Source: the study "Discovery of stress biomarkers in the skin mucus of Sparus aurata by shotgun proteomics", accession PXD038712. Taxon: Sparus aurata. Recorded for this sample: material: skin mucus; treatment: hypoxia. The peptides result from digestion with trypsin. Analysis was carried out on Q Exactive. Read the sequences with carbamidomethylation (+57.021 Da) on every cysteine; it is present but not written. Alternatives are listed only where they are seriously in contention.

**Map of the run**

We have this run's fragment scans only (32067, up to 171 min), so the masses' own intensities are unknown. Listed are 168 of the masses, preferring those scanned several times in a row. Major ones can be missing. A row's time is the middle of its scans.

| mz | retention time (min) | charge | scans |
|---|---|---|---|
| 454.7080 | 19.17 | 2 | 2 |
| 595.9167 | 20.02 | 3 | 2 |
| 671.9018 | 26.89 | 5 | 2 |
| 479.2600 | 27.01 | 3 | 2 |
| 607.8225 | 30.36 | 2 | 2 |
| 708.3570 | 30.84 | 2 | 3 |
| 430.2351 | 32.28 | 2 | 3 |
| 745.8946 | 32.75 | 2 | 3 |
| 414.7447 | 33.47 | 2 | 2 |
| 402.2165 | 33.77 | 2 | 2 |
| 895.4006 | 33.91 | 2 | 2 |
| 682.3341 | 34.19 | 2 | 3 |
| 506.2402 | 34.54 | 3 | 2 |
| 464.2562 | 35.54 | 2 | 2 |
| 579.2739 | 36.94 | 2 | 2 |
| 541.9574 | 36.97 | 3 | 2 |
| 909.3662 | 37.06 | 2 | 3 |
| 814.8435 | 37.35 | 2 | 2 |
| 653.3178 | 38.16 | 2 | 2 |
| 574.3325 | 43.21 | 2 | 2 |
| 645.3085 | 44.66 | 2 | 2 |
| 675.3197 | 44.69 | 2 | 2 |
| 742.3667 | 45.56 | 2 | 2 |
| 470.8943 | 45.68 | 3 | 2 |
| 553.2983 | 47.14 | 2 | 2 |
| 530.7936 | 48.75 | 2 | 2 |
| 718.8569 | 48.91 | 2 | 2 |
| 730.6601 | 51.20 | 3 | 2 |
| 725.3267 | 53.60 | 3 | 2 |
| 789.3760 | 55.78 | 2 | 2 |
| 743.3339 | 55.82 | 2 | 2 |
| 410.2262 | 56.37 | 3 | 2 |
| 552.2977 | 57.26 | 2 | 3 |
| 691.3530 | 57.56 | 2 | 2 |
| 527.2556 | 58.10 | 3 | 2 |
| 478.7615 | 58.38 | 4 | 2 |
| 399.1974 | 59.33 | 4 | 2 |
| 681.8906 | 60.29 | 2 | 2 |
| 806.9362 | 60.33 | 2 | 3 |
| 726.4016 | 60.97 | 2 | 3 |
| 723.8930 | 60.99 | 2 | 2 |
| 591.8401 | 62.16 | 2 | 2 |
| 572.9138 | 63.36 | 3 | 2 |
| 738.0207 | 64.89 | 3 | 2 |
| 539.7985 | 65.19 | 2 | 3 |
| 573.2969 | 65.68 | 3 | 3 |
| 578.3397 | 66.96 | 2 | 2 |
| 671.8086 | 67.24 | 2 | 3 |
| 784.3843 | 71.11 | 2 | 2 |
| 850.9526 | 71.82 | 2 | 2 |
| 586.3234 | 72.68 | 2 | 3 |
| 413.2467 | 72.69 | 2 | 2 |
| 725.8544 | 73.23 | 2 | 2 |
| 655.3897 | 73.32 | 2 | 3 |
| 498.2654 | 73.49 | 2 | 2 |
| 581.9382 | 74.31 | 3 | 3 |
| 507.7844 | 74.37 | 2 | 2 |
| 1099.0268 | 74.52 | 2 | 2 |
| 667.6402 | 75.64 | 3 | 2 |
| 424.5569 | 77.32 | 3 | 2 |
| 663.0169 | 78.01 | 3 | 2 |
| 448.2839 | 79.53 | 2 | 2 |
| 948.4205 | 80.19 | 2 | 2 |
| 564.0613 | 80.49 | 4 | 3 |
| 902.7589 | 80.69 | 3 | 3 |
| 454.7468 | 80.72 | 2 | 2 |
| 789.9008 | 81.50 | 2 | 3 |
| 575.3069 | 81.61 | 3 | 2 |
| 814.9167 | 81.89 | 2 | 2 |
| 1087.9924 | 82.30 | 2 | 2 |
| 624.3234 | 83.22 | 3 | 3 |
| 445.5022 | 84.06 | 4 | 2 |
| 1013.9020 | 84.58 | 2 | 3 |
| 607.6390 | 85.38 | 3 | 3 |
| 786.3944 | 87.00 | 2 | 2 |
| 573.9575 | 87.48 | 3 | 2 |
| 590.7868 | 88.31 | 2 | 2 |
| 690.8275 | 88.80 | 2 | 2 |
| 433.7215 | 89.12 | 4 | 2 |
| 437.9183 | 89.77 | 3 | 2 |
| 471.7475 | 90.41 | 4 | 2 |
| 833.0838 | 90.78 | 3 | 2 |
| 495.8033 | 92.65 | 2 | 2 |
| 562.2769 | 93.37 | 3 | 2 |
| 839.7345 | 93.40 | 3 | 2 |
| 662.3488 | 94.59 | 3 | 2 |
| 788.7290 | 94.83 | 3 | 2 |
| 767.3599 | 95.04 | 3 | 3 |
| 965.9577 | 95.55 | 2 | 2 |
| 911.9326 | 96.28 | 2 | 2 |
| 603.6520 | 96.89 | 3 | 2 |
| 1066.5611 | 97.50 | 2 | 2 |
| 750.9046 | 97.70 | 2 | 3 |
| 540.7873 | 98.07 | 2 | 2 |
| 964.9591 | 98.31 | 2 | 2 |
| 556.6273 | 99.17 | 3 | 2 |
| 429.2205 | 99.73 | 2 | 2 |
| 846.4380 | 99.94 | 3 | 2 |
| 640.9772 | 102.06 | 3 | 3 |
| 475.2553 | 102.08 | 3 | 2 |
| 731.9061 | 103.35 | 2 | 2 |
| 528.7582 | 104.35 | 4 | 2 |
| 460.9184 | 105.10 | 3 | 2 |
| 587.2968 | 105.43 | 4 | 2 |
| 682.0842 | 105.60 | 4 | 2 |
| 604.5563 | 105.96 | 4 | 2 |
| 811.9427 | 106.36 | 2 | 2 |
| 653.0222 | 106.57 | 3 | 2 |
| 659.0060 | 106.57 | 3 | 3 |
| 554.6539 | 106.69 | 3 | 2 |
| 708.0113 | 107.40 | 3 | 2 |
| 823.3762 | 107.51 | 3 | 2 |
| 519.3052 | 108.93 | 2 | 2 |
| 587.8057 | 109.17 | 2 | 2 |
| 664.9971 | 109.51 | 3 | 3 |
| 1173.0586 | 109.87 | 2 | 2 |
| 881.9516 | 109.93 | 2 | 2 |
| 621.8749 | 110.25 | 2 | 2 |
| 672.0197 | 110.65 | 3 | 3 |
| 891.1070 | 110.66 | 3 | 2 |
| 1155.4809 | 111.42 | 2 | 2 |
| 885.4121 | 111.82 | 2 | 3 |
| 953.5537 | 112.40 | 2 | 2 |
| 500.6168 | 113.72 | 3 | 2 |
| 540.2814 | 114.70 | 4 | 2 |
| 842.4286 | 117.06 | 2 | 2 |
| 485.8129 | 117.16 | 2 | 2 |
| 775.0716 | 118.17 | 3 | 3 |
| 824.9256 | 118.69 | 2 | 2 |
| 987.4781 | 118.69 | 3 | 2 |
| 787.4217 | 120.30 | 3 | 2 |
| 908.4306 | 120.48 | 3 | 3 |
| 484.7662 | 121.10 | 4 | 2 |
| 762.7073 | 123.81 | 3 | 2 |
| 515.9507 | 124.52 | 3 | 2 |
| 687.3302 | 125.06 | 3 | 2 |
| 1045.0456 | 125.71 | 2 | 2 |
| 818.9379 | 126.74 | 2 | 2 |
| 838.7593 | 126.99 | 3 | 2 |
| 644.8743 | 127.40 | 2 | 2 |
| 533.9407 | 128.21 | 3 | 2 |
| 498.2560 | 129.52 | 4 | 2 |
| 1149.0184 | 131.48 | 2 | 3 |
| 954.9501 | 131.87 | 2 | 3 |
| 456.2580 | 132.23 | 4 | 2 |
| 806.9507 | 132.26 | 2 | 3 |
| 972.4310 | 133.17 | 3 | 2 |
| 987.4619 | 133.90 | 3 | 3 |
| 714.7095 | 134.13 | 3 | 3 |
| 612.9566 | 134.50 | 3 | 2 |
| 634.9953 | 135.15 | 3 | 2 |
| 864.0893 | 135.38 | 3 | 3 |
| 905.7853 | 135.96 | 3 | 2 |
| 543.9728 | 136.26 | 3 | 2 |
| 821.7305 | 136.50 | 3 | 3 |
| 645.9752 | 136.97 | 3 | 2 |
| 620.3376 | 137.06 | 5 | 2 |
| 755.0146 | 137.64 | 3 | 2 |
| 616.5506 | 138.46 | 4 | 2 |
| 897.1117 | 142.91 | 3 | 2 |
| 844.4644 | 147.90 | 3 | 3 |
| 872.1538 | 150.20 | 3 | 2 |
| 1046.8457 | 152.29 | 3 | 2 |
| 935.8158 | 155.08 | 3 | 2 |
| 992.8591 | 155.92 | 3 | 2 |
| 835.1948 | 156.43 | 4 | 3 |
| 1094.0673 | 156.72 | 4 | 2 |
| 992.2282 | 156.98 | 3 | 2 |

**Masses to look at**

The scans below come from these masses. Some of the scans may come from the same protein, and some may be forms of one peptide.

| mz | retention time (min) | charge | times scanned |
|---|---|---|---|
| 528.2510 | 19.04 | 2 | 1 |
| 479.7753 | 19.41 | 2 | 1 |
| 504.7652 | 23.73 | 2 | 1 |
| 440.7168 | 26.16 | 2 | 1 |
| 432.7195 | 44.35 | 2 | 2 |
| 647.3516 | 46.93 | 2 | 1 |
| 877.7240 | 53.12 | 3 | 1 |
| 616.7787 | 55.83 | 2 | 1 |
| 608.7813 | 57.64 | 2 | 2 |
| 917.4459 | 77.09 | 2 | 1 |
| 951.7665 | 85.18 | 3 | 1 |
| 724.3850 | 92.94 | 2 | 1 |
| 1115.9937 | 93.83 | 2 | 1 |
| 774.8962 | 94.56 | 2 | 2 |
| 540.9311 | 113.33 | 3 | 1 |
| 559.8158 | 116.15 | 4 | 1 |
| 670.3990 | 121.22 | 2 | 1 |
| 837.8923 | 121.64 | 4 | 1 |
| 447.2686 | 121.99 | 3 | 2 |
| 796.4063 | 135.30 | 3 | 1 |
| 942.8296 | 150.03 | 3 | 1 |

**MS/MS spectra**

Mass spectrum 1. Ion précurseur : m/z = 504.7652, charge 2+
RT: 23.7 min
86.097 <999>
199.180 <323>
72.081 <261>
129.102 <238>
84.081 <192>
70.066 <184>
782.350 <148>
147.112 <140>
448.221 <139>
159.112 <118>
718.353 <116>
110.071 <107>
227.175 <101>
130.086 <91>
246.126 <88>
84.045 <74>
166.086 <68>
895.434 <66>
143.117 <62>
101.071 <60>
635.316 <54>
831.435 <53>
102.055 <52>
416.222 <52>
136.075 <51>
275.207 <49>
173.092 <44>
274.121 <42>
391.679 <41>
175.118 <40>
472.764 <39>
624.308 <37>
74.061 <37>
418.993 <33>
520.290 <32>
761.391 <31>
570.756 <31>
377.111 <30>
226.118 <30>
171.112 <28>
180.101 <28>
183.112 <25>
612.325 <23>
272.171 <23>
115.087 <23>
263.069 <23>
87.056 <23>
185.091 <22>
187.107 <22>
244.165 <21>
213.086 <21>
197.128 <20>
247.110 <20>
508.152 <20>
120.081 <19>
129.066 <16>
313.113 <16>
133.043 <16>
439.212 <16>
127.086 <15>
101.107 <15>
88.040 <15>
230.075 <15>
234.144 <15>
Ion assignments: 147.112 -> y1 +K; 275.207 -> y2 +K; 520.290 -> y4 +NM; 635.316 -> y5 +D; 782.350 -> y6 +M[+15.9949]; 391.679 -> y6^2; 895.434 -> y7 +L; 448.221 -> y7^2; 227.175 -> b2 +IL; 129.102 -> y1-H2O; 130.086 -> y1-NH3; 718.353 -> y6-CH4SO; 831.435 -> y7-CH4SO; 416.222 -> y7-CH4SO^2; 439.212 -> y7-H2O^2; 199.180 -> a2; 472.764 -> parent-CH4SO^2; 230.075 -> internal DN; 263.069 -> internal M[+15.9949]D; 377.111 -> internal M[+15.9949]DN; 508.152 -> internal M[+15.9949]DNM; 84.081 -> imm(K-NH3); 86.097 -> imm(L/I); 87.056 -> imm(N); 88.040 -> imm(D); 101.107 -> imm(K)
Assignment: ILM[+15.9949]DNMKK 0.99
From: Anterior gradient 2 (AGR2, A0A671U4C8)

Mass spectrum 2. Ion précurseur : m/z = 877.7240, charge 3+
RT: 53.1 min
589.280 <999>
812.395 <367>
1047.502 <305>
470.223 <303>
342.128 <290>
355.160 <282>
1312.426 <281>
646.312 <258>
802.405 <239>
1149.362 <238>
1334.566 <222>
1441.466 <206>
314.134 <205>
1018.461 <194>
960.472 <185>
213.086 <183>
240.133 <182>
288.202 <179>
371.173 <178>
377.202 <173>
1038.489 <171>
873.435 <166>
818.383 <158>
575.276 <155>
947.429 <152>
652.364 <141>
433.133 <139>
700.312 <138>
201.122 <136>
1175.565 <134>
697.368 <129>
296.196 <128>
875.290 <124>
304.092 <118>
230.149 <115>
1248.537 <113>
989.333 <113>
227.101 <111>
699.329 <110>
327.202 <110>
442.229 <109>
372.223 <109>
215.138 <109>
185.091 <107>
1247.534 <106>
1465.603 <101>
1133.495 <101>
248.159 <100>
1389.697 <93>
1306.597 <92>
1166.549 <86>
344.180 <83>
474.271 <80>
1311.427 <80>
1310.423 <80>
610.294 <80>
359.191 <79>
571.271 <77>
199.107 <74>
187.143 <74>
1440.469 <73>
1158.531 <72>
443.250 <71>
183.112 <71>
Ion assignments: 248.159 -> y2 +KT; 377.202 -> y3 +E; 589.280 -> y5 +PD; 818.383 -> y7 +TQ; 947.429 -> y8 +E; 1018.461 -> y9 +A; 1133.495 -> y10 +D; 1247.534 -> y11 +N; 1334.566 -> y12 +S; 1465.603 -> y13 +M; 213.086 -> b2 +DP; 314.134 -> b3 +T; 442.229 -> b4 +K; 652.364 -> b6 +PI; 812.395 -> b7 +C; 1038.489 -> b9 +PE; 1166.549 -> b10 +Q; 230.149 -> y2-H2O; 359.191 -> y3-H2O; 571.271 -> y5-H2O; 699.329 -> y6-H2O; 700.312 -> y6-NH3; 185.091 -> a2; 199.107 -> internal PT; 227.101 -> internal PE; 327.202 -> internal PTK; 342.128 -> internal PDE; 355.160 -> internal PEQ; 371.173 -> internal PIC; 470.223 -> internal PDEK; 697.368 -> internal PTKPIC; 1248.537 -> y11+i
Assignment: DPTKPICPEQMSNDAETQPDEKT 0.99
From: Uncharacterized protein (A0A671U2A2)

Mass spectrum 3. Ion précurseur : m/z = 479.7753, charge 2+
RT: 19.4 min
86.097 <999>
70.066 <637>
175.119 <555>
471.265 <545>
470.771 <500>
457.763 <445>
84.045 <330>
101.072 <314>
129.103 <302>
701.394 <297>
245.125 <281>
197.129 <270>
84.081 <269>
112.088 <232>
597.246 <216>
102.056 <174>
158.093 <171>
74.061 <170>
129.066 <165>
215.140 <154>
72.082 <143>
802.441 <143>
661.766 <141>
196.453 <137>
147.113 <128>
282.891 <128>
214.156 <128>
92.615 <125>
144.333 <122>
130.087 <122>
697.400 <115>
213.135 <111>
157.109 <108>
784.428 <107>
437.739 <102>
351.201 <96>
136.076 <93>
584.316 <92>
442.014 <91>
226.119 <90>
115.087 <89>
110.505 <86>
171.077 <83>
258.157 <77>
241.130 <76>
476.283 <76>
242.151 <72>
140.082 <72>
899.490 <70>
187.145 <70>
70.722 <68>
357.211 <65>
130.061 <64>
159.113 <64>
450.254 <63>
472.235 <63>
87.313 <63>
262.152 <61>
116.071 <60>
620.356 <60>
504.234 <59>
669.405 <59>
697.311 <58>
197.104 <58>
Ion assignments: 175.119 -> y1 +R; 262.152 -> y2 +S; 476.283 -> y4 +TL; 701.394 -> y6 +PQ; 351.201 -> y6^2; 802.441 -> y7 +T; 258.157 -> b2 +RT; 584.316 -> b5 +PQT; 697.400 -> b6 +L; 784.428 -> b7 +S; 157.109 -> y1-H2O; 158.093 -> y1-NH3; 245.125 -> y2-NH3; 241.130 -> b2-NH3; 669.405 -> a6; 470.771 -> parent-H2O^2; 471.265 -> parent-NH3^2; 187.145 -> internal TL-CO; 197.129 -> internal TL-H2O; 215.140 -> internal TL; 226.119 -> internal PQ; 70.066 -> imm(P); 74.061 -> imm(T); 84.045 -> imm(Q-NH3); 86.097 -> imm(L/I); 101.072 -> imm(Q); 112.088 -> imm(R-NH3)
Assignment: RTPQTLSR 0.99
From: Anterior gradient 2 (AGR2, A0A671U4C8)

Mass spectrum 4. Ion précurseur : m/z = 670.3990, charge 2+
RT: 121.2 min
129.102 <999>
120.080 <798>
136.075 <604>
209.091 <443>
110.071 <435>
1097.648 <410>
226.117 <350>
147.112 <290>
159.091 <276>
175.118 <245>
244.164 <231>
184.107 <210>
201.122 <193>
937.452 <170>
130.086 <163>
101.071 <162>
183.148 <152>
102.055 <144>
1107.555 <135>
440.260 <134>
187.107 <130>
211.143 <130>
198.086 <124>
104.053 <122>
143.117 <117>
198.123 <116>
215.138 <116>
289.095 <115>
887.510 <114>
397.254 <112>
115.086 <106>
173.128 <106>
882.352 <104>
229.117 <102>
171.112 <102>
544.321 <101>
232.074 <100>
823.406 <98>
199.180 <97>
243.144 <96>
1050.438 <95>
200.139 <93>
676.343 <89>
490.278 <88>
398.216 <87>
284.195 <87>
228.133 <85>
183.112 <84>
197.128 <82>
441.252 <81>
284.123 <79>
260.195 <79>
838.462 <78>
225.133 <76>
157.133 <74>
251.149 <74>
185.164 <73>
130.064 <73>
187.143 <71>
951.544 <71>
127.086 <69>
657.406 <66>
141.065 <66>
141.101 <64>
Ion assignments: 147.112 -> y1 +K; 260.195 -> y2 +L; 397.254 -> y3 +H; 544.321 -> y4 +F; 657.406 -> y5 +I; 887.510 -> y7 +MV; 1097.648 -> y9 +PL; 243.144 -> b2 +NK; 129.102 -> y1-H2O; 130.086 -> y1-NH3; 225.133 -> b2-H2O; 226.117 -> b2-NH3; 398.216 -> internal IFH; 441.252 -> internal PLMV; 104.053 -> imm(M); 110.071 -> imm(H); 120.080 -> imm(F)
Assignment: NKPLMVIFHLK 0.99
From: Anterior gradient 2 (AGR2, A0A671U4C8)

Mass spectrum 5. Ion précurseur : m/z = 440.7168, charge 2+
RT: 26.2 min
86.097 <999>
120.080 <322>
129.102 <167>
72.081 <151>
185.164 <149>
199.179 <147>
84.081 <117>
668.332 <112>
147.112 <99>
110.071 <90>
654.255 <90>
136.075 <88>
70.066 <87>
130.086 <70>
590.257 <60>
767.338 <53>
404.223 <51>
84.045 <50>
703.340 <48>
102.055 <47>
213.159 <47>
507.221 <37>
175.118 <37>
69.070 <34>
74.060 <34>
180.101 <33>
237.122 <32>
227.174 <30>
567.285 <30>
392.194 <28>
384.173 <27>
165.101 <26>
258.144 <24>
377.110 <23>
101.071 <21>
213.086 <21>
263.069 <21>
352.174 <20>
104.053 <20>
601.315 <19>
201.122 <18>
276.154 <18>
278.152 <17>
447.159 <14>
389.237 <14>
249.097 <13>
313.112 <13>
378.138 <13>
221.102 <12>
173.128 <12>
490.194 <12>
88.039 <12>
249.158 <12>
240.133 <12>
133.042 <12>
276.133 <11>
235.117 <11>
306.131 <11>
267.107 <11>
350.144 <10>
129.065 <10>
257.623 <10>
Compared with scan 1, this peptide measures about 128.10 Da lighter. Shared peaks include scan 1's b2 and y1. Shifted by that mass, divided by the ion's charge: that scan's y4 to 392.194 (y3 here), y5 to 507.221 (y4 here), y6 to 654.255 (y5 here), y7 to 767.338 (y6 here), y7^2 to 384.173 (y6^2 here).
Ion assignments: 147.112 -> y1 +K; 278.152 -> y2 +M; 392.194 -> y3 +N; 507.221 -> y4 +D; 654.255 -> y5 +M[+15.9949]; 767.338 -> y6 +L; 384.173 -> y6^2; 227.174 -> b2 +IL; 129.102 -> y1-H2O; 130.086 -> y1-NH3; 490.194 -> y4-NH3; 590.257 -> y5-CH4SO; 703.340 -> y6-CH4SO; 352.174 -> y6-CH4SO^2; 199.179 -> a2; 263.069 -> internal M[+15.9949]D; 377.110 -> internal M[+15.9949]DN; 84.081 -> imm(K-NH3); 86.097 -> imm(L/I); 88.039 -> imm(D); 104.053 -> imm(M)
Assignment: ILM[+15.9949]DNMK 0.99
From: Anterior gradient 2 (AGR2, A0A671U4C8)

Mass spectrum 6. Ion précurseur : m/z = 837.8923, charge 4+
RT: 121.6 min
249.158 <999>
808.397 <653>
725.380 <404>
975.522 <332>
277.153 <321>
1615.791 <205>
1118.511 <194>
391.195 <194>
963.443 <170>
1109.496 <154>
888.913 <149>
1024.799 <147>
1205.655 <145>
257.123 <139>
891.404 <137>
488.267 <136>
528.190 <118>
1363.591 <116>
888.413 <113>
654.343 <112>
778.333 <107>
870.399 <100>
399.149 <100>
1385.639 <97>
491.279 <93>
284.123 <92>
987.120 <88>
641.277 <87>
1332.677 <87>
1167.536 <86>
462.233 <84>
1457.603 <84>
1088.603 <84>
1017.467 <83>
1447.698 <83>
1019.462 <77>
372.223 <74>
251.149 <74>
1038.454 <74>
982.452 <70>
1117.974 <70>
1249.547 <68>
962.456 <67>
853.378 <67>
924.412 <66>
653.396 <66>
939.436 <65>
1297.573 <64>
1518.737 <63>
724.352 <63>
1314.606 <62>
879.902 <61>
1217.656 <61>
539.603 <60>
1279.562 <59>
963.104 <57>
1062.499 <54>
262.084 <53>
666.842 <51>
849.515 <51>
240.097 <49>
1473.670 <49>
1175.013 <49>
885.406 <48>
Ion assignments: 491.279 -> y5; 654.343 -> y6 +Y; 725.380 -> y7 +A; 975.522 -> y9 +HI; 488.267 -> y9^2; 1088.603 -> y10 +I; 1217.656 -> y11 +E; 1332.677 -> y12 +D; 666.842 -> y12^2; 1447.698 -> y13 +D; 724.352 -> y13^2; 1518.737 -> y14 +A; 1615.791 -> y15 +P; 808.397 -> y15^2; 888.413 -> y16^2 +C; 982.452 -> y18^2 +ST; 939.436 -> y25^3; 963.104 -> y26^3 +A; 1024.799 -> y28^3 +NA; 1062.499 -> y29^3 +L; 277.153 -> b2 +YL; 391.195 -> b3 +N; 462.233 -> b4 +A; 1167.536 -> b10; 1314.606 -> b11 +F; 1385.639 -> b12 +A; 879.902 -> y16-NH3^2; 1297.573 -> b11-NH3; 249.158 -> a2; 251.149 -> internal IH; 257.123 -> internal NAA; 262.084 -> internal TC; 284.123 -> internal PAD; 399.149 -> internal PADD; 528.190 -> internal PADDE; 641.277 -> internal PADDEI; 888.913 -> y16^2+i; 963.443 -> y26^3+i
Assignment: YLNAAYARDEFASTCPADDEIHIAYSSVAK 0.99
From: Chloride intracellular channel protein (CLIC1, A0A671WYM6)

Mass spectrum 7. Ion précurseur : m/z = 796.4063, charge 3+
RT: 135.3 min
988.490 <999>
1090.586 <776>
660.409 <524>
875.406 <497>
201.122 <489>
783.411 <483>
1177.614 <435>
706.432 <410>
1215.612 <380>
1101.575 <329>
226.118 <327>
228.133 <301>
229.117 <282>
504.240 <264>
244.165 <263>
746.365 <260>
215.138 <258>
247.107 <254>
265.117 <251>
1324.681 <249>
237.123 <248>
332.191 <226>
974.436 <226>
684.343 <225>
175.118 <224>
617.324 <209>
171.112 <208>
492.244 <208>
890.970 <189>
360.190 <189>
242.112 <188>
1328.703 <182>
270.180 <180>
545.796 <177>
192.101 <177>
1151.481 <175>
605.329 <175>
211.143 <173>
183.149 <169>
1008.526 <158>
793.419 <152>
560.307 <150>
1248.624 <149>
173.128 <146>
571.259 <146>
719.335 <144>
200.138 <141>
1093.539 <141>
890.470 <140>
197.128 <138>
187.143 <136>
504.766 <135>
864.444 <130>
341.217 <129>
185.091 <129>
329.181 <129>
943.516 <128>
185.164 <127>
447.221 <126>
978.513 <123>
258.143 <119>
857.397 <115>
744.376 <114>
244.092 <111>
Ion assignments: 1248.624 -> y12; 571.259 -> b5; 684.343 -> b6 +I; 783.411 -> b7 +V; 1008.526 -> b9 +PQ; 504.766 -> b9^2; 200.138 -> y2-H2O; 201.122 -> y2-NH3
Assignment: TGQHFIVPQMADSSLDLSELAK 0.90
From: G protein-coupled receptor kinase interacting ArfGAP 2a (GIT2, A0A671XNT7)

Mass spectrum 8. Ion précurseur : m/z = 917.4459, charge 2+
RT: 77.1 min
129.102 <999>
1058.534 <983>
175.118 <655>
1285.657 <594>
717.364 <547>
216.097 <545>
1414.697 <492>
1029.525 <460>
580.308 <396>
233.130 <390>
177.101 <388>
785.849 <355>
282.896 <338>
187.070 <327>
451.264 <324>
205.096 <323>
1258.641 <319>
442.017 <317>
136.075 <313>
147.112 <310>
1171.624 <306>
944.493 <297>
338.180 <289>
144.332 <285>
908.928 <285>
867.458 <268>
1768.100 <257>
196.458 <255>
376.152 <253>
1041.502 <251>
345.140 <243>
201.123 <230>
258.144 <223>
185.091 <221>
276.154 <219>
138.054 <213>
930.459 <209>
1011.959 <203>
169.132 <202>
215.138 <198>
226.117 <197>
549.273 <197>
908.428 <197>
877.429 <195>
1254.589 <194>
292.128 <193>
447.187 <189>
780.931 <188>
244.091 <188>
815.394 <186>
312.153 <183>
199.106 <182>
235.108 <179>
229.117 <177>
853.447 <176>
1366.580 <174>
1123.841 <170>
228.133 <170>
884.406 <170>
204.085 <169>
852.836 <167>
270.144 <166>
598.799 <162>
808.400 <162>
Ion assignments: 175.118 -> y1 +R; 338.180 -> y2 +Y; 451.264 -> y3 +I; 580.308 -> y4 +E; 717.364 -> y5 +H; 944.493 -> y7 +NL; 1058.534 -> y8 +N; 1171.624 -> y9 +I; 1285.657 -> y10 +N; 1414.697 -> y11 +E; 815.394 -> y13^2 +SQ; 205.096 -> b2 +GF; 292.128 -> b3 +S; 1254.589 -> b11; 1041.502 -> y8-NH3; 1366.580 -> b12-NH3; 177.101 -> a2; 908.428 -> parent-H2O^2; 908.928 -> parent-NH3^2; 345.140 -> internal SQE; 136.075 -> imm(Y)
Assignment: GFSQENINNLHEIYR 0.99
From: Poly (ADP-ribose) polymerase family, member 12a (PARP12, A0A671YKI1)

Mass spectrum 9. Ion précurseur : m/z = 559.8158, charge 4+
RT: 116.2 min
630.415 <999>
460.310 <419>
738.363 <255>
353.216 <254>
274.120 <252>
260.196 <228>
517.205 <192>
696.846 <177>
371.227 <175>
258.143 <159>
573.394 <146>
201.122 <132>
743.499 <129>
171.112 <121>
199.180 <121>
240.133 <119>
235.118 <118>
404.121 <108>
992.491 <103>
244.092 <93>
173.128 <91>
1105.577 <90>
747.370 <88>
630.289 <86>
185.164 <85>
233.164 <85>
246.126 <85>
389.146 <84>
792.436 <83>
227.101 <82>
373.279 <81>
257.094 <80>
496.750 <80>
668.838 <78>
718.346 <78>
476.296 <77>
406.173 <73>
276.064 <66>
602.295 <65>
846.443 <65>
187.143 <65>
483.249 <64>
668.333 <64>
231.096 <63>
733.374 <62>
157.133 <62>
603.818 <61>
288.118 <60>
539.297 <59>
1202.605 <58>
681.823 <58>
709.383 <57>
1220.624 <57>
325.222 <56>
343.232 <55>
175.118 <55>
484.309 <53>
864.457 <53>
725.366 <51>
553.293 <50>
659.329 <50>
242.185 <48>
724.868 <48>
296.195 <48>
Ion assignments: 260.196 -> y2 +IK; 373.279 -> y3 +L; 187.143 -> y3^2; 460.310 -> y4 +S; 573.394 -> y5 +I; 630.415 -> y6 +G; 743.499 -> y7 +I; 274.120 -> b2 +LC; 389.146 -> b3 +D; 517.205 -> b4 +Q; 630.289 -> b5 +I; 992.491 -> b8 +KPH; 496.750 -> b8^2; 1105.577 -> b9 +I; 553.293 -> b9^2; 603.818 -> b10^2 +T; 668.333 -> b11^2 +E; 696.846 -> b12^2 +G; 747.370 -> b13^2 +T; 242.185 -> y2-H2O; 659.329 -> b11-H2O^2; 738.363 -> b13-H2O^2; 246.126 -> a2; 602.295 -> a5; 171.112 -> internal IG; 173.128 -> internal IS-CO; 201.122 -> internal IS; 231.096 -> internal TE; 235.118 -> internal PH; 240.133 -> internal GIS-H2O; 244.092 -> internal DQ; 258.143 -> internal GIS; 276.064 -> internal CD; 288.118 -> internal TEG; 371.227 -> internal IGIS; 404.121 -> internal CDQ; 476.296 -> internal IKPH; 668.838 -> b11^2+i
Assignment: LCDQIKPHITEGTIGISLIK 0.99
From: Glycerol-3-phosphate dehydrogenase [NAD(+)] (LOC115577296, A0A671WUQ5)

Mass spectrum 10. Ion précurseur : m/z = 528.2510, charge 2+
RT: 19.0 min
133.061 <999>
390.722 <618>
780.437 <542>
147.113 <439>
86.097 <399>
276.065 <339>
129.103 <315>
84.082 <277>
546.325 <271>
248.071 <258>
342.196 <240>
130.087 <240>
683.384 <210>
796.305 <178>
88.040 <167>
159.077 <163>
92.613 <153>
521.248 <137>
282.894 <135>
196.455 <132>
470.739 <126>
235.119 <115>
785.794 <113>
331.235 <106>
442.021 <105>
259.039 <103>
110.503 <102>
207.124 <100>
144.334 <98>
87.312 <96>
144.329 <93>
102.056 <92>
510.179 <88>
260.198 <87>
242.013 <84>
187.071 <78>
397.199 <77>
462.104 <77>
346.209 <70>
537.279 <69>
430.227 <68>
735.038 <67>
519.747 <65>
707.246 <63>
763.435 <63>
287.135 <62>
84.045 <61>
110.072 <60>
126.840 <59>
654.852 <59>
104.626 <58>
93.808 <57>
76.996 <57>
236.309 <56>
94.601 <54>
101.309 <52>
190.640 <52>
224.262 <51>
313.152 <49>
Ion assignments: 147.113 -> y1 +K; 260.198 -> y2 +L; 331.235 -> y3 +A; 546.325 -> y5 +SQ; 683.384 -> y6 +H; 342.196 -> y6^2; 780.437 -> y7 +P; 390.722 -> y7^2; 470.739 -> y8^2 +C; 276.065 -> b2 +DC; 510.179 -> b4 +PH; 796.305 -> b7 +SQA; 129.103 -> y1-H2O; 130.087 -> y1-NH3; 88.040 -> a1; 248.071 -> a2; 207.124 -> internal PH-CO; 235.119 -> internal PH; 287.135 -> internal SQA; 521.248 -> internal PHSQA; 84.045 -> imm(Q-NH3); 84.082 -> imm(K-NH3); 86.097 -> imm(L/I); 110.072 -> imm(H)
Assignment: DCPHSQALK 0.99
From: Anterior gradient 2 (AGR2, A0A671U4C8)

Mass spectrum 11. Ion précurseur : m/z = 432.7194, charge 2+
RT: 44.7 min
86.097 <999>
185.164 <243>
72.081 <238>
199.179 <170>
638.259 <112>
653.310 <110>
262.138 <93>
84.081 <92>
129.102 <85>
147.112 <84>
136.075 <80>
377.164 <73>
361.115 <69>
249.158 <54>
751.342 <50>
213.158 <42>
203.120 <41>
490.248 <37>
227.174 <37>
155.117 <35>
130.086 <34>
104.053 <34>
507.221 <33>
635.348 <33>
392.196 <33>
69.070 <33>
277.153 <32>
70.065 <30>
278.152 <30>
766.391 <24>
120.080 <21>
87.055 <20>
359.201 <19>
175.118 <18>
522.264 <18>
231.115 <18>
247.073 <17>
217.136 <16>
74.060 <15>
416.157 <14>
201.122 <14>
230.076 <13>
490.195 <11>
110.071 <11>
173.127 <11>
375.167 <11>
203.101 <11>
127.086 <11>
Compared with scan 5, this peptide measures about 15.99 Da lighter. Shared peaks include scan 5's b2, y1, y2, y3 and y4. Moved by the same mass: that scan's y5 to 638.259, y6 to 751.342.
Ion assignments: 147.112 -> y1 +K; 278.152 -> y2 +M; 392.196 -> y3 +N; 507.221 -> y4 +D; 638.259 -> y5 +M; 751.342 -> y6 +L; 227.174 -> b2 +IL; 129.102 -> y1-H2O; 130.086 -> y1-NH3; 375.167 -> y3-NH3; 490.195 -> y4-NH3; 199.179 -> a2; 230.076 -> internal DN; 247.073 -> internal MD; 361.115 -> internal MDN; 84.081 -> imm(K-NH3); 86.097 -> imm(L/I); 87.055 -> imm(N); 104.053 -> imm(M)
Assignment: ILMDNMK 0.99
From: Anterior gradient 2 (AGR2, A0A671U4C8)
Probably mixed in: VIYLDDK (2+), giving 213.158 -> b2; 262.138 -> y2; 377.164 -> y3; 490.248 -> y4; 653.310 -> y5; 766.391 -> y6

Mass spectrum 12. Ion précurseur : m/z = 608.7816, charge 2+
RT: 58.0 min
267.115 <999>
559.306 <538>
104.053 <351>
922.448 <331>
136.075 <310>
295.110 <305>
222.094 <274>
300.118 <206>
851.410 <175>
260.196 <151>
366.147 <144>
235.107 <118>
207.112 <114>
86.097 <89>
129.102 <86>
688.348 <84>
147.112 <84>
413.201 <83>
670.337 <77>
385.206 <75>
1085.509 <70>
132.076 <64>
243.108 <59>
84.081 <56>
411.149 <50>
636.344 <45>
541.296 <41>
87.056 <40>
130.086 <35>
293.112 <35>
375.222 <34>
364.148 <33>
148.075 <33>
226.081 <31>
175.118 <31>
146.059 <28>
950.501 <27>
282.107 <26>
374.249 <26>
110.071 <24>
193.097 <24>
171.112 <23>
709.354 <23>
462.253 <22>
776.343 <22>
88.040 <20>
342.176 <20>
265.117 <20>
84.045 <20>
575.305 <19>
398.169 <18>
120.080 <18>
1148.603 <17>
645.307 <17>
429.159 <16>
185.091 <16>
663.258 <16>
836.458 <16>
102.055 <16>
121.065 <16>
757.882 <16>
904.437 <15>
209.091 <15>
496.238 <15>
Ion assignments: 147.112 -> y1 +K; 260.196 -> y2 +I; 375.222 -> y3 +D; 462.253 -> y4 +S; 559.306 -> y5 +P; 688.348 -> y6 +E; 851.410 -> y7 +Y; 922.448 -> y8 +A; 1085.509 -> y9 +Y; 295.110 -> b2 +MY; 366.147 -> b3 +A; 129.102 -> y1-H2O; 130.086 -> y1-NH3; 541.296 -> y5-H2O; 670.337 -> y6-H2O; 904.437 -> y8-H2O; 267.115 -> a2; 185.091 -> internal PS; 207.112 -> internal YA-CO; 235.107 -> internal YA; 265.117 -> internal YE-CO; 282.107 -> internal PSD-H2O; 293.112 -> internal YE; 300.118 -> internal PSD; 364.148 -> internal AYE; 398.169 -> internal YAY; 413.201 -> internal PSDI; 429.159 -> internal EPSD; 84.045 -> imm(E-H2O); 84.081 -> imm(K-NH3); 86.097 -> imm(L/I); 88.040 -> imm(D); 102.055 -> imm(E); 104.053 -> imm(M); 136.075 -> imm(Y)
Assignment: MYAYEPSDIK 0.99
From: Anterior gradient 2 (AGR2, A0A671U4C8)

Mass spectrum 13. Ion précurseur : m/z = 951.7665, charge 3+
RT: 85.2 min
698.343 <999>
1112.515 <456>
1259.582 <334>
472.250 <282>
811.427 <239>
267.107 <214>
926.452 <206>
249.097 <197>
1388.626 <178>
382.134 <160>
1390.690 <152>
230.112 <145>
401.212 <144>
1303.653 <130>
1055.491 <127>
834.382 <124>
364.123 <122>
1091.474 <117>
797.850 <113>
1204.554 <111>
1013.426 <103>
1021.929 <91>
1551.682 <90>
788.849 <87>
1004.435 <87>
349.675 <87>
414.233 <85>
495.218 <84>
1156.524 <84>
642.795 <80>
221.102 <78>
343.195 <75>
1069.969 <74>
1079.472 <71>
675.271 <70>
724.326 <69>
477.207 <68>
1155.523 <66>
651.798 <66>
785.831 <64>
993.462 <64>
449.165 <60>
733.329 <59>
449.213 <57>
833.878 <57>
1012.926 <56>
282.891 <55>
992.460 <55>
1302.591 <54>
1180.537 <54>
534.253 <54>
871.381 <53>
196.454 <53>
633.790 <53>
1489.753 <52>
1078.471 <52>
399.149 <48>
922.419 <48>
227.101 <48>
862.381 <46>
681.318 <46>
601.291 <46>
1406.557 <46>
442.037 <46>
Ion assignments: 401.212 -> y3 +PER; 472.250 -> y4 +A; 601.291 -> y5 +E; 698.343 -> y6 +P; 349.675 -> y6^2; 811.427 -> y7 +I; 926.452 -> y8 +D; 1055.491 -> y9 +E; 1112.515 -> y10 +G; 1259.582 -> y11 +F; 1388.626 -> y12 +E; 1551.682 -> y13 +Y; 267.107 -> b2 +EH; 382.134 -> b3 +D; 495.218 -> b4 +I; 1302.591 -> b11; 651.798 -> b11^2; 733.329 -> b12^2 +Y; 797.850 -> b13^2 +E; 871.381 -> b14^2 +F; 1021.929 -> b17^2 +GED; 1078.471 -> b18^2 +I; 681.318 -> y6-NH3; 249.097 -> b2-H2O; 364.123 -> b3-H2O; 477.207 -> b4-H2O; 642.795 -> b11-H2O^2; 724.326 -> b12-H2O^2; 788.849 -> b13-H2O^2; 862.381 -> b14-H2O^2; 1012.926 -> b17-H2O^2; 227.101 -> internal PE; 449.165 -> internal FGED; 1013.426 -> b17-H2O^2+i
Assignment: EHDIKKDDGTYYEFGEDIPEAPER 0.99
From: Asparagine--tRNA ligase, cytoplasmic (NARS1, A0A671V3Q9)
Probably mixed in: RPCVETCTCNAGFVLSGSECVPEAR (3+), giving 1004.435 -> y9; 1091.474 -> y10; 1204.554 -> y11; 1406.557 -> b12

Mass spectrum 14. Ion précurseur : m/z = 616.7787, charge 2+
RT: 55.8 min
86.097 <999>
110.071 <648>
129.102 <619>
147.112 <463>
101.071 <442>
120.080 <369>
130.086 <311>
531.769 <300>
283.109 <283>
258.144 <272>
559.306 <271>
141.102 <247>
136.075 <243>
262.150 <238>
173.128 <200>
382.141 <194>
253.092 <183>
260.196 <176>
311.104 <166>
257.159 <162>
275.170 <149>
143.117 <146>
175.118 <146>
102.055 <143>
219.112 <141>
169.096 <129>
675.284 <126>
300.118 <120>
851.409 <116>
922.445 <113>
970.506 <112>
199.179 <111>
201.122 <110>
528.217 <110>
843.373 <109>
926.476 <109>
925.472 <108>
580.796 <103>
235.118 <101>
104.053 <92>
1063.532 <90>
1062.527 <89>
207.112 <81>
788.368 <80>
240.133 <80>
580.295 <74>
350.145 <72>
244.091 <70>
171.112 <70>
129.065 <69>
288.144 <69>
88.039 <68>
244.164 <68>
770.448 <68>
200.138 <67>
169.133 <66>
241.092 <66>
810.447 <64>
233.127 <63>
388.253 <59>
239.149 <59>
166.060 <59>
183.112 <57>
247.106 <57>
Relative to scan 12, this peptide measures about 15.99 Da heavier. The peaks in common include scan 12's y1, y2, y5, y7 and y8. Shifted by that mass: scan 12's b2 to 311.104, b3 to 382.141.
Ion assignments: 147.112 -> y1 +K; 260.196 -> y2 +I; 559.306 -> y5 +PSD; 851.409 -> y7 +YE; 922.445 -> y8 +A; 311.104 -> b2 +M[+15.9949]Y; 382.141 -> b3 +A; 129.102 -> y1-H2O; 130.086 -> y1-NH3; 247.106 -> b2-CH4SO; 283.109 -> a2; 300.118 -> internal PSD; 86.097 -> imm(L/I); 88.039 -> imm(D); 102.055 -> imm(E); 104.053 -> imm(M); 136.075 -> imm(Y)
Assignment: M[+15.9949]YAYEPSDIK 0.99
From: Anterior gradient 2 (AGR2, A0A671U4C8)

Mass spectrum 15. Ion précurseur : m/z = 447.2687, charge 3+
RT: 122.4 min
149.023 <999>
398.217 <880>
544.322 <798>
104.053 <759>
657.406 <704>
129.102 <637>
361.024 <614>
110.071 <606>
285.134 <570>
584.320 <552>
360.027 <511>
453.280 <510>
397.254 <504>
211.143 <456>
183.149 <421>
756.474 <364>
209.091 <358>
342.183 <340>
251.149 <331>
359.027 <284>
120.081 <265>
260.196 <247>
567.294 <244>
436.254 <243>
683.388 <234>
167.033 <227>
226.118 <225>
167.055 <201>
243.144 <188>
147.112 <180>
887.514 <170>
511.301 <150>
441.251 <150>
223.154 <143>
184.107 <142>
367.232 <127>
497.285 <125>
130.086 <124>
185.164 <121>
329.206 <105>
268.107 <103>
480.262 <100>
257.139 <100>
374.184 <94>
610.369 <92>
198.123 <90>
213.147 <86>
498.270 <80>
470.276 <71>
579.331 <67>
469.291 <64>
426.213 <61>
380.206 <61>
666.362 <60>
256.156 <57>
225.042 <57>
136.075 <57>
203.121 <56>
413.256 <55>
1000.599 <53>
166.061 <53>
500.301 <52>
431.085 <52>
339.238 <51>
Same neutral mass as scan 4, in a different charge state. Shared peaks include scan 4's b2, y1, y2, y3, y4, y5 and y7.
Ion assignments: 147.112 -> y1 +K; 260.196 -> y2 +L; 397.254 -> y3 +H; 544.322 -> y4 +F; 657.406 -> y5 +I; 329.206 -> y5^2; 756.474 -> y6 +V; 887.514 -> y7 +M; 1000.599 -> y8 +L; 243.144 -> b2 +NK; 453.280 -> b4 +PL; 584.320 -> b5 +M; 683.388 -> b6 +V; 129.102 -> y1-H2O; 130.086 -> y1-NH3; 226.118 -> b2-NH3; 436.254 -> b4-NH3; 567.294 -> b5-NH3; 666.362 -> b6-NH3; 183.149 -> internal PL-CO; 211.143 -> internal PL; 223.154 -> internal HL-CO; 251.149 -> internal HL; 257.139 -> internal FH-CO; 285.134 -> internal FH; 339.238 -> internal KPL; 342.183 -> internal PLM; 398.217 -> internal IFH; 441.251 -> internal PLMV; 470.276 -> internal KPLM; 497.285 -> internal VIFH; 511.301 -> internal IFHL; 104.053 -> imm(M); 110.071 -> imm(H); 120.081 -> imm(F)
Assignment: NKPLMVIFHLK 0.99
From: Anterior gradient 2 (AGR2, A0A671U4C8)

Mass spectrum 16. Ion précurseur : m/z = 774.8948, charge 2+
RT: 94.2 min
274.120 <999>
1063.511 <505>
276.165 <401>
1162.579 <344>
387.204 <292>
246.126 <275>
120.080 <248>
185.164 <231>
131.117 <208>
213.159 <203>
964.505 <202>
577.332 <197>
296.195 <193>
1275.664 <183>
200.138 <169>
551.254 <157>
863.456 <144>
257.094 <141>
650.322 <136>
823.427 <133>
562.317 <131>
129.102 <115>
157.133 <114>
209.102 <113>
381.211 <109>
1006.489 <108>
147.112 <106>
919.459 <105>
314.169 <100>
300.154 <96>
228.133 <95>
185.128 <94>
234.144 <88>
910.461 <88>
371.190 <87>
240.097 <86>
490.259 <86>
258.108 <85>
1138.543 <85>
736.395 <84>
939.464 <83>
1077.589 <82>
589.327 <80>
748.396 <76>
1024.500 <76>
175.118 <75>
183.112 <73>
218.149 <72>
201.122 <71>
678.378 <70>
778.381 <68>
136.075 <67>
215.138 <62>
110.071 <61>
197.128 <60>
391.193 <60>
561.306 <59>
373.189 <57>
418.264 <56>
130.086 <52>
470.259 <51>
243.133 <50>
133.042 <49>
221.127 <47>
Ion assignments: 147.112 -> y1 +K; 218.149 -> y2 +A; 418.264 -> y4 +SI; 562.317 -> y6 +GS; 748.396 -> y7 +W; 919.459 -> y9 +GN; 1006.489 -> y10 +S; 1063.511 -> y11 +G; 1162.579 -> y12 +V; 1275.664 -> y13 +I; 274.120 -> b2 +IC; 387.204 -> b3 +I; 129.102 -> y1-H2O; 130.086 -> y1-NH3; 200.138 -> y2-H2O; 201.122 -> y2-NH3; 246.126 -> a2; 373.189 -> internal CIV; 133.042 -> imm(C(cam))
Assignment: ICIVGSGNWGSSIAK 0.99
From: Glycerol-3-phosphate dehydrogenase [NAD(+)] (LOC115577296, A0A671WUQ5)

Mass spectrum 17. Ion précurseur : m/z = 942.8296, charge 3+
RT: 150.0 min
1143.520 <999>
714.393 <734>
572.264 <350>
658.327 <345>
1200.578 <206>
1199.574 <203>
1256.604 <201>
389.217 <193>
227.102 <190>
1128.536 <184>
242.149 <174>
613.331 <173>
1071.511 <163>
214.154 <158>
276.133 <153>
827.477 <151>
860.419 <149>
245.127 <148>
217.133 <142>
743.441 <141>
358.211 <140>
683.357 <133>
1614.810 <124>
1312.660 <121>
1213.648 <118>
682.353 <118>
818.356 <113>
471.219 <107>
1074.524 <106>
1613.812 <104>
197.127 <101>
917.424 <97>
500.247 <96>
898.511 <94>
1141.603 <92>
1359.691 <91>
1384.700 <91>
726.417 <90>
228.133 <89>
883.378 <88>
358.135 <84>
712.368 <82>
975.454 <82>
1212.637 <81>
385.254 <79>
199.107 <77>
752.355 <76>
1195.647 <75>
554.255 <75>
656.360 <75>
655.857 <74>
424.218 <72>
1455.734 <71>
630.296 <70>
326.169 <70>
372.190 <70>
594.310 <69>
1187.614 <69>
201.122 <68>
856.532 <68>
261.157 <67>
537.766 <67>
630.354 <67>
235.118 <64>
Ion assignments: 261.157 -> y2 +NK; 424.218 -> y3 +Y; 658.327 -> y5 +PH; 818.356 -> y6 +C; 917.424 -> y7 +V; 1143.520 -> y9 +PE; 572.264 -> y9^2; 1256.604 -> y10 +L; 1613.812 -> y13 +PFL; 242.149 -> b2 +QL; 389.217 -> b3 +F; 630.354 -> b5 +QL; 743.441 -> b6 +L; 856.532 -> b7 +L; 1213.648 -> b10 +QND; 372.190 -> b3-NH3; 500.247 -> b4-NH3; 613.331 -> b5-NH3; 726.417 -> b6-NH3; 1195.647 -> b10-H2O; 214.154 -> a2; 199.107 -> internal PE-CO; 217.133 -> internal PF-CO; 227.102 -> internal PE; 235.118 -> internal PH; 245.127 -> internal PF; 276.133 -> internal FQ; 326.169 -> internal PEV; 358.135 -> internal QND; 358.211 -> internal PFL; 471.219 -> internal LQND; 1614.810 -> y13+i
Assignment: QLFQLLLQNDPFLLPEVCPHYNK 0.99
From: Poly (ADP-ribose) polymerase family, member 12a (PARP12, A0A671YKI1)

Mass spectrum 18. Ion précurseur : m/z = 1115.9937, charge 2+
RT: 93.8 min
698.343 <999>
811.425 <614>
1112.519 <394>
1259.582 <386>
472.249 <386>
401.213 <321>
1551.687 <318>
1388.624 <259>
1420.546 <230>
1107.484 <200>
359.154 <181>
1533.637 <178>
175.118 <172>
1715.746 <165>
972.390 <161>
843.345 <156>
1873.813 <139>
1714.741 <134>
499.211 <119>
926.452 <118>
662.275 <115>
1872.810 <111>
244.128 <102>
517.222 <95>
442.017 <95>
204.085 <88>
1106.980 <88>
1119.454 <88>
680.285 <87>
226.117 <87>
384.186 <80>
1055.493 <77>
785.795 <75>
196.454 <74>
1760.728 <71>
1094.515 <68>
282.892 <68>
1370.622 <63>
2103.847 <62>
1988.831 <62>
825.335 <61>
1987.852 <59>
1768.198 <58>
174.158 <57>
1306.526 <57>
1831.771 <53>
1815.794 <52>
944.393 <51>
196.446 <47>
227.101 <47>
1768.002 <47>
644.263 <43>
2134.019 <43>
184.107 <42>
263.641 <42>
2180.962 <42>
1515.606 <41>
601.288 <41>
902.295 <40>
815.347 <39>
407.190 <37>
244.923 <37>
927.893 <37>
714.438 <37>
Against scan 13, the neutral mass is about 622.30 Da lighter. Shared peaks include that scan's y6, y7, y8, y9, y10, y11, y12 and y13. Shifted by that mass: that scan's b11 to 680.285 (b6 here).
Ion assignments: 175.118 -> y1 +R; 401.213 -> y3 +PE; 472.249 -> y4 +A; 601.288 -> y5 +E; 698.343 -> y6 +P; 811.425 -> y7 +I; 926.452 -> y8 +D; 1055.493 -> y9 +E; 1112.519 -> y10 +G; 1259.582 -> y11 +F; 1388.624 -> y12 +E; 1551.687 -> y13 +Y; 1714.741 -> y14 +Y; 1815.794 -> y15 +T; 1872.810 -> y16 +G; 1987.852 -> y17 +D; 244.128 -> b2 +KD; 359.154 -> b3 +D; 517.222 -> b5 +GT; 680.285 -> b6 +Y; 843.345 -> b7 +Y; 972.390 -> b8 +E; 1119.454 -> b9 +F; 1420.546 -> b12 +GED; 1533.637 -> b13 +I; 384.186 -> y3-NH3; 1094.515 -> y10-H2O; 1370.622 -> y12-H2O; 226.117 -> b2-H2O; 227.101 -> b2-NH3; 499.211 -> b5-H2O; 662.275 -> b6-H2O; 825.335 -> b7-H2O; 644.263 -> b11-H2O^2; 1515.606 -> b13-H2O; 815.347 -> a7; 944.393 -> a8; 1106.980 -> parent-H2O^2; 1107.484 -> parent-H2O^2+i; 1715.746 -> y14+i; 1873.813 -> y16+i
Assignment: KDDGTYYEFGEDIPEAPER 0.99
From: Asparagine--tRNA ligase, cytoplasmic (NARS1, A0A671V3Q9)

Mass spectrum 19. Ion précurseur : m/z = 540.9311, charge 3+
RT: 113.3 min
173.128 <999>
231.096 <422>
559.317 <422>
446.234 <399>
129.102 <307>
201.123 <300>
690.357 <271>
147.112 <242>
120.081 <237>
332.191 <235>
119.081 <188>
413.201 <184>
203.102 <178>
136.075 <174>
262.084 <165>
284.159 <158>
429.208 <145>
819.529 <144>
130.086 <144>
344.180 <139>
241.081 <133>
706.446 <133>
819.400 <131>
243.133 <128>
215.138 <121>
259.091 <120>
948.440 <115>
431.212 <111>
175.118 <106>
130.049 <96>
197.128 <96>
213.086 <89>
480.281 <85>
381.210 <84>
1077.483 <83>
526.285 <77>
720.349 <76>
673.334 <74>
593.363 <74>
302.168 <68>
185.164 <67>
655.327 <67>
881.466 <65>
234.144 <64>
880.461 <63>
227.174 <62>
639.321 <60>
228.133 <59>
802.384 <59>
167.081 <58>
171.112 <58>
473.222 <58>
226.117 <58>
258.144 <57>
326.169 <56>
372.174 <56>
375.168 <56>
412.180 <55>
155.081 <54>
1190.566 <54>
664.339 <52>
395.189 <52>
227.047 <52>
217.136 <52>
Ion assignments: 147.112 -> y1 +K; 332.191 -> y3 +GQ; 446.234 -> y4 +N; 559.317 -> y5 +L; 690.357 -> y6 +M; 819.400 -> y7 +E; 948.440 -> y8 +E; 1077.483 -> y9 +E; 1190.566 -> y10 +L; 201.123 -> b2 +SI; 302.168 -> b3 +T; 431.212 -> b4 +E; 673.334 -> b6 +LE; 802.384 -> b7 +E; 129.102 -> y1-H2O; 130.086 -> y1-NH3; 258.144 -> y2-NH3; 429.208 -> y4-NH3; 284.159 -> b3-H2O; 413.201 -> b4-H2O; 526.285 -> b5-H2O; 655.327 -> b6-H2O; 173.128 -> a2; 197.128 -> internal IT-H2O; 203.102 -> internal TE-CO; 213.086 -> internal TE-H2O; 215.138 -> internal IT; 228.133 -> internal LN; 231.096 -> internal TE; 241.081 -> internal EE-H2O; 243.133 -> internal EL; 259.091 -> internal EE; 326.169 -> internal ITE-H2O; 344.180 -> internal ITE; 372.174 -> internal ELE; 473.222 -> internal TELE
Assignment: SITELEEEMLNGQK 0.99
From: Glycerol-3-phosphate dehydrogenase [NAD(+)] (LOC115577296, A0A671WUQ5)

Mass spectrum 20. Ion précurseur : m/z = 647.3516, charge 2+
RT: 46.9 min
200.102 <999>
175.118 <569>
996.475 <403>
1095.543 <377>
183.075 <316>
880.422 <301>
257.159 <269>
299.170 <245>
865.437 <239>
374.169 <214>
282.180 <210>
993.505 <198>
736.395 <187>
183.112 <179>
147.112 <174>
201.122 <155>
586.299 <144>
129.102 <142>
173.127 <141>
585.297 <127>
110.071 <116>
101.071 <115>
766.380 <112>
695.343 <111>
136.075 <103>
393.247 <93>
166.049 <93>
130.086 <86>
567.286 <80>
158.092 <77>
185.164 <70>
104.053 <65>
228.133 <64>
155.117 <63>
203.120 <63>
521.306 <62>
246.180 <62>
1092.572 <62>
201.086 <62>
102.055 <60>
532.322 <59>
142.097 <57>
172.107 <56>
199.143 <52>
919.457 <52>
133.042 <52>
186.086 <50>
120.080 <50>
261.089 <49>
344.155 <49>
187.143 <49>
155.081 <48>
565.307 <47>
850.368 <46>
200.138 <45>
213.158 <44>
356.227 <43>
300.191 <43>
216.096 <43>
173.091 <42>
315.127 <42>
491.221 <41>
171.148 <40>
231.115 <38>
Ion assignments: 175.118 -> y1 +R; 567.286 -> y4 +YQT; 695.343 -> y5 +Q; 766.380 -> y6 +A; 880.422 -> y7 +N; 993.505 -> y8 +L; 1092.572 -> y9 +V; 201.122 -> b2 +VT; 300.191 -> b3 +V; 158.092 -> y1-NH3; 183.112 -> b2-H2O; 282.180 -> b3-H2O; 173.127 -> a2; 299.170 -> internal LNA; 491.221 -> internal AQYQ; 101.071 -> imm(Q); 136.075 -> imm(Y)
Assignment: VTVLNAQYQTR at M+1 0.99
From: Dynamin-1-like protein (si:dkey-32e23.4, A0A671V925)

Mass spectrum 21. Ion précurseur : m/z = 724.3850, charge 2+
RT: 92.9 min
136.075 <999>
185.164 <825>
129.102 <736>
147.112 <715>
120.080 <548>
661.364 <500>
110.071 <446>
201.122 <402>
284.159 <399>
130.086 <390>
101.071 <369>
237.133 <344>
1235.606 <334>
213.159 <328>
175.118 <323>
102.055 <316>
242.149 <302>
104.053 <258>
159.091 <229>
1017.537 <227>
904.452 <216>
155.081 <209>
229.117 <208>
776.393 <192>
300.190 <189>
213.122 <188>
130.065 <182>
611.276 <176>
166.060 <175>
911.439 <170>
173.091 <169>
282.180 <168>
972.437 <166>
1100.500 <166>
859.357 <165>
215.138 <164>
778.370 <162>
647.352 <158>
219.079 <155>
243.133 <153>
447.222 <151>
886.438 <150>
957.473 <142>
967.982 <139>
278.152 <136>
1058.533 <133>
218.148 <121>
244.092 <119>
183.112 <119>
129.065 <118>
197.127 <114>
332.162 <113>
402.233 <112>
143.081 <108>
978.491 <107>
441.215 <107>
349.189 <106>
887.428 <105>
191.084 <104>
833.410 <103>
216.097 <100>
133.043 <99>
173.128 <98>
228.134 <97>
Ion assignments: 147.112 -> y1 +K; 647.352 -> y6; 776.393 -> y7 +E; 904.452 -> y8 +Q; 1017.537 -> y9 +L; 1235.606 -> y11 +SM; 213.159 -> b2 +VI; 300.190 -> b3 +S; 129.102 -> y1-H2O; 130.086 -> y1-NH3; 886.438 -> y8-H2O; 887.428 -> y8-NH3; 282.180 -> b3-H2O; 185.164 -> a2; 242.149 -> internal GAL; 332.162 -> internal ISM; 101.071 -> imm(Q); 102.055 -> imm(E); 104.053 -> imm(M); 133.043 -> imm(C(cam))
Assignment: VISMLQECGALVK 0.99
From: Isoleucine--tRNA ligase, mitochondrial (IARS2, A0A671VXN5)

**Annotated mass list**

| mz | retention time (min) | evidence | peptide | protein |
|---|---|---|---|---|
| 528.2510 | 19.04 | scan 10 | DCPHSQALK | AGR2 |
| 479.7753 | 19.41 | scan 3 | RTPQTLSR | AGR2 |
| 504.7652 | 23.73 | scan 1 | ILM[+15.9949]DNMKK | AGR2 |
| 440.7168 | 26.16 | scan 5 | ILM[+15.9949]DNMK | AGR2 |
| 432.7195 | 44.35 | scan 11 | ILMDNMK | AGR2 |
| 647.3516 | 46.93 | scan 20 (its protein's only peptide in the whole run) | VTVLNAQYQTR at M+1 | si:dkey-32e23.4 (rests on one peptide) |
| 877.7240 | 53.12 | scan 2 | DPTKPICPEQMSNDAETQPDEKT | Uncharacterized protein (A0A671U2A2) |
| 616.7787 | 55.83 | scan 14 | M[+15.9949]YAYEPSDIK | AGR2 |
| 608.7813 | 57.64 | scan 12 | MYAYEPSDIK | AGR2 |
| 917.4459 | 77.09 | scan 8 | GFSQENINNLHEIYR | PARP12 |
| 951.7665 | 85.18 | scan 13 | EHDIKKDDGTYYEFGEDIPEAPER | NARS1 |
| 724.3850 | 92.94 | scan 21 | VISMLQECGALVK | IARS2 |
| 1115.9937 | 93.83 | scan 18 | KDDGTYYEFGEDIPEAPER | NARS1 |
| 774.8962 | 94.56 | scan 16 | ICIVGSGNWGSSIAK | Glycerol-3-phosphate dehydrogenase [NAD(+)] (A0A671WUQ5) |
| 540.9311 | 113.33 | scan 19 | SITELEEEMLNGQK | Glycerol-3-phosphate dehydrogenase [NAD(+)] (A0A671WUQ5) |
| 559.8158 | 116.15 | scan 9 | LCDQIKPHITEGTIGISLIK | Glycerol-3-phosphate dehydrogenase [NAD(+)] (A0A671WUQ5) |
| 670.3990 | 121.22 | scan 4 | NKPLMVIFHLK | AGR2 |
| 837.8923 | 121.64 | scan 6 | YLNAAYARDEFASTCPADDEIHIAYSSVAK | CLIC1 |
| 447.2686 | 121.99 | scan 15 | NKPLMVIFHLK | AGR2 |
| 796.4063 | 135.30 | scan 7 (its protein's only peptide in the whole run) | TGQHFIVPQMADSSLDLSELAK | GIT2 (rests on one peptide) |
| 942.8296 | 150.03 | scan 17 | QLFQLLLQNDPFLLPEVCPHYNK | PARP12 |

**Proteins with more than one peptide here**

- Scans 1, 3, 4, 5, 10, 11, 12, 14 and 15: 6 peptides of Anterior gradient 2 (AGR2, A0A671U4C8). These scans cover residues 52-59, 82-101 and 163-180 of its 189 residues.
- Scans 8 and 17: 2 peptides of Poly (ADP-ribose) polymerase family, member 12a (PARP12, A0A671YKI1). These scans cover residues 136-158 and 208-222 of its 699 residues.
- Scans 9, 16 and 19: 3 peptides of Glycerol-3-phosphate dehydrogenase [NAD(+)] (LOC115577296, A0A671WUQ5). These scans cover residues 79-93, 174-193 and 356-369 of its 422 residues.
- Scans 13 and 18: 2 peptides of Asparagine--tRNA ligase, cytoplasmic (NARS1, A0A671V3Q9). These scans cover residues 413-436 of its 559 residues.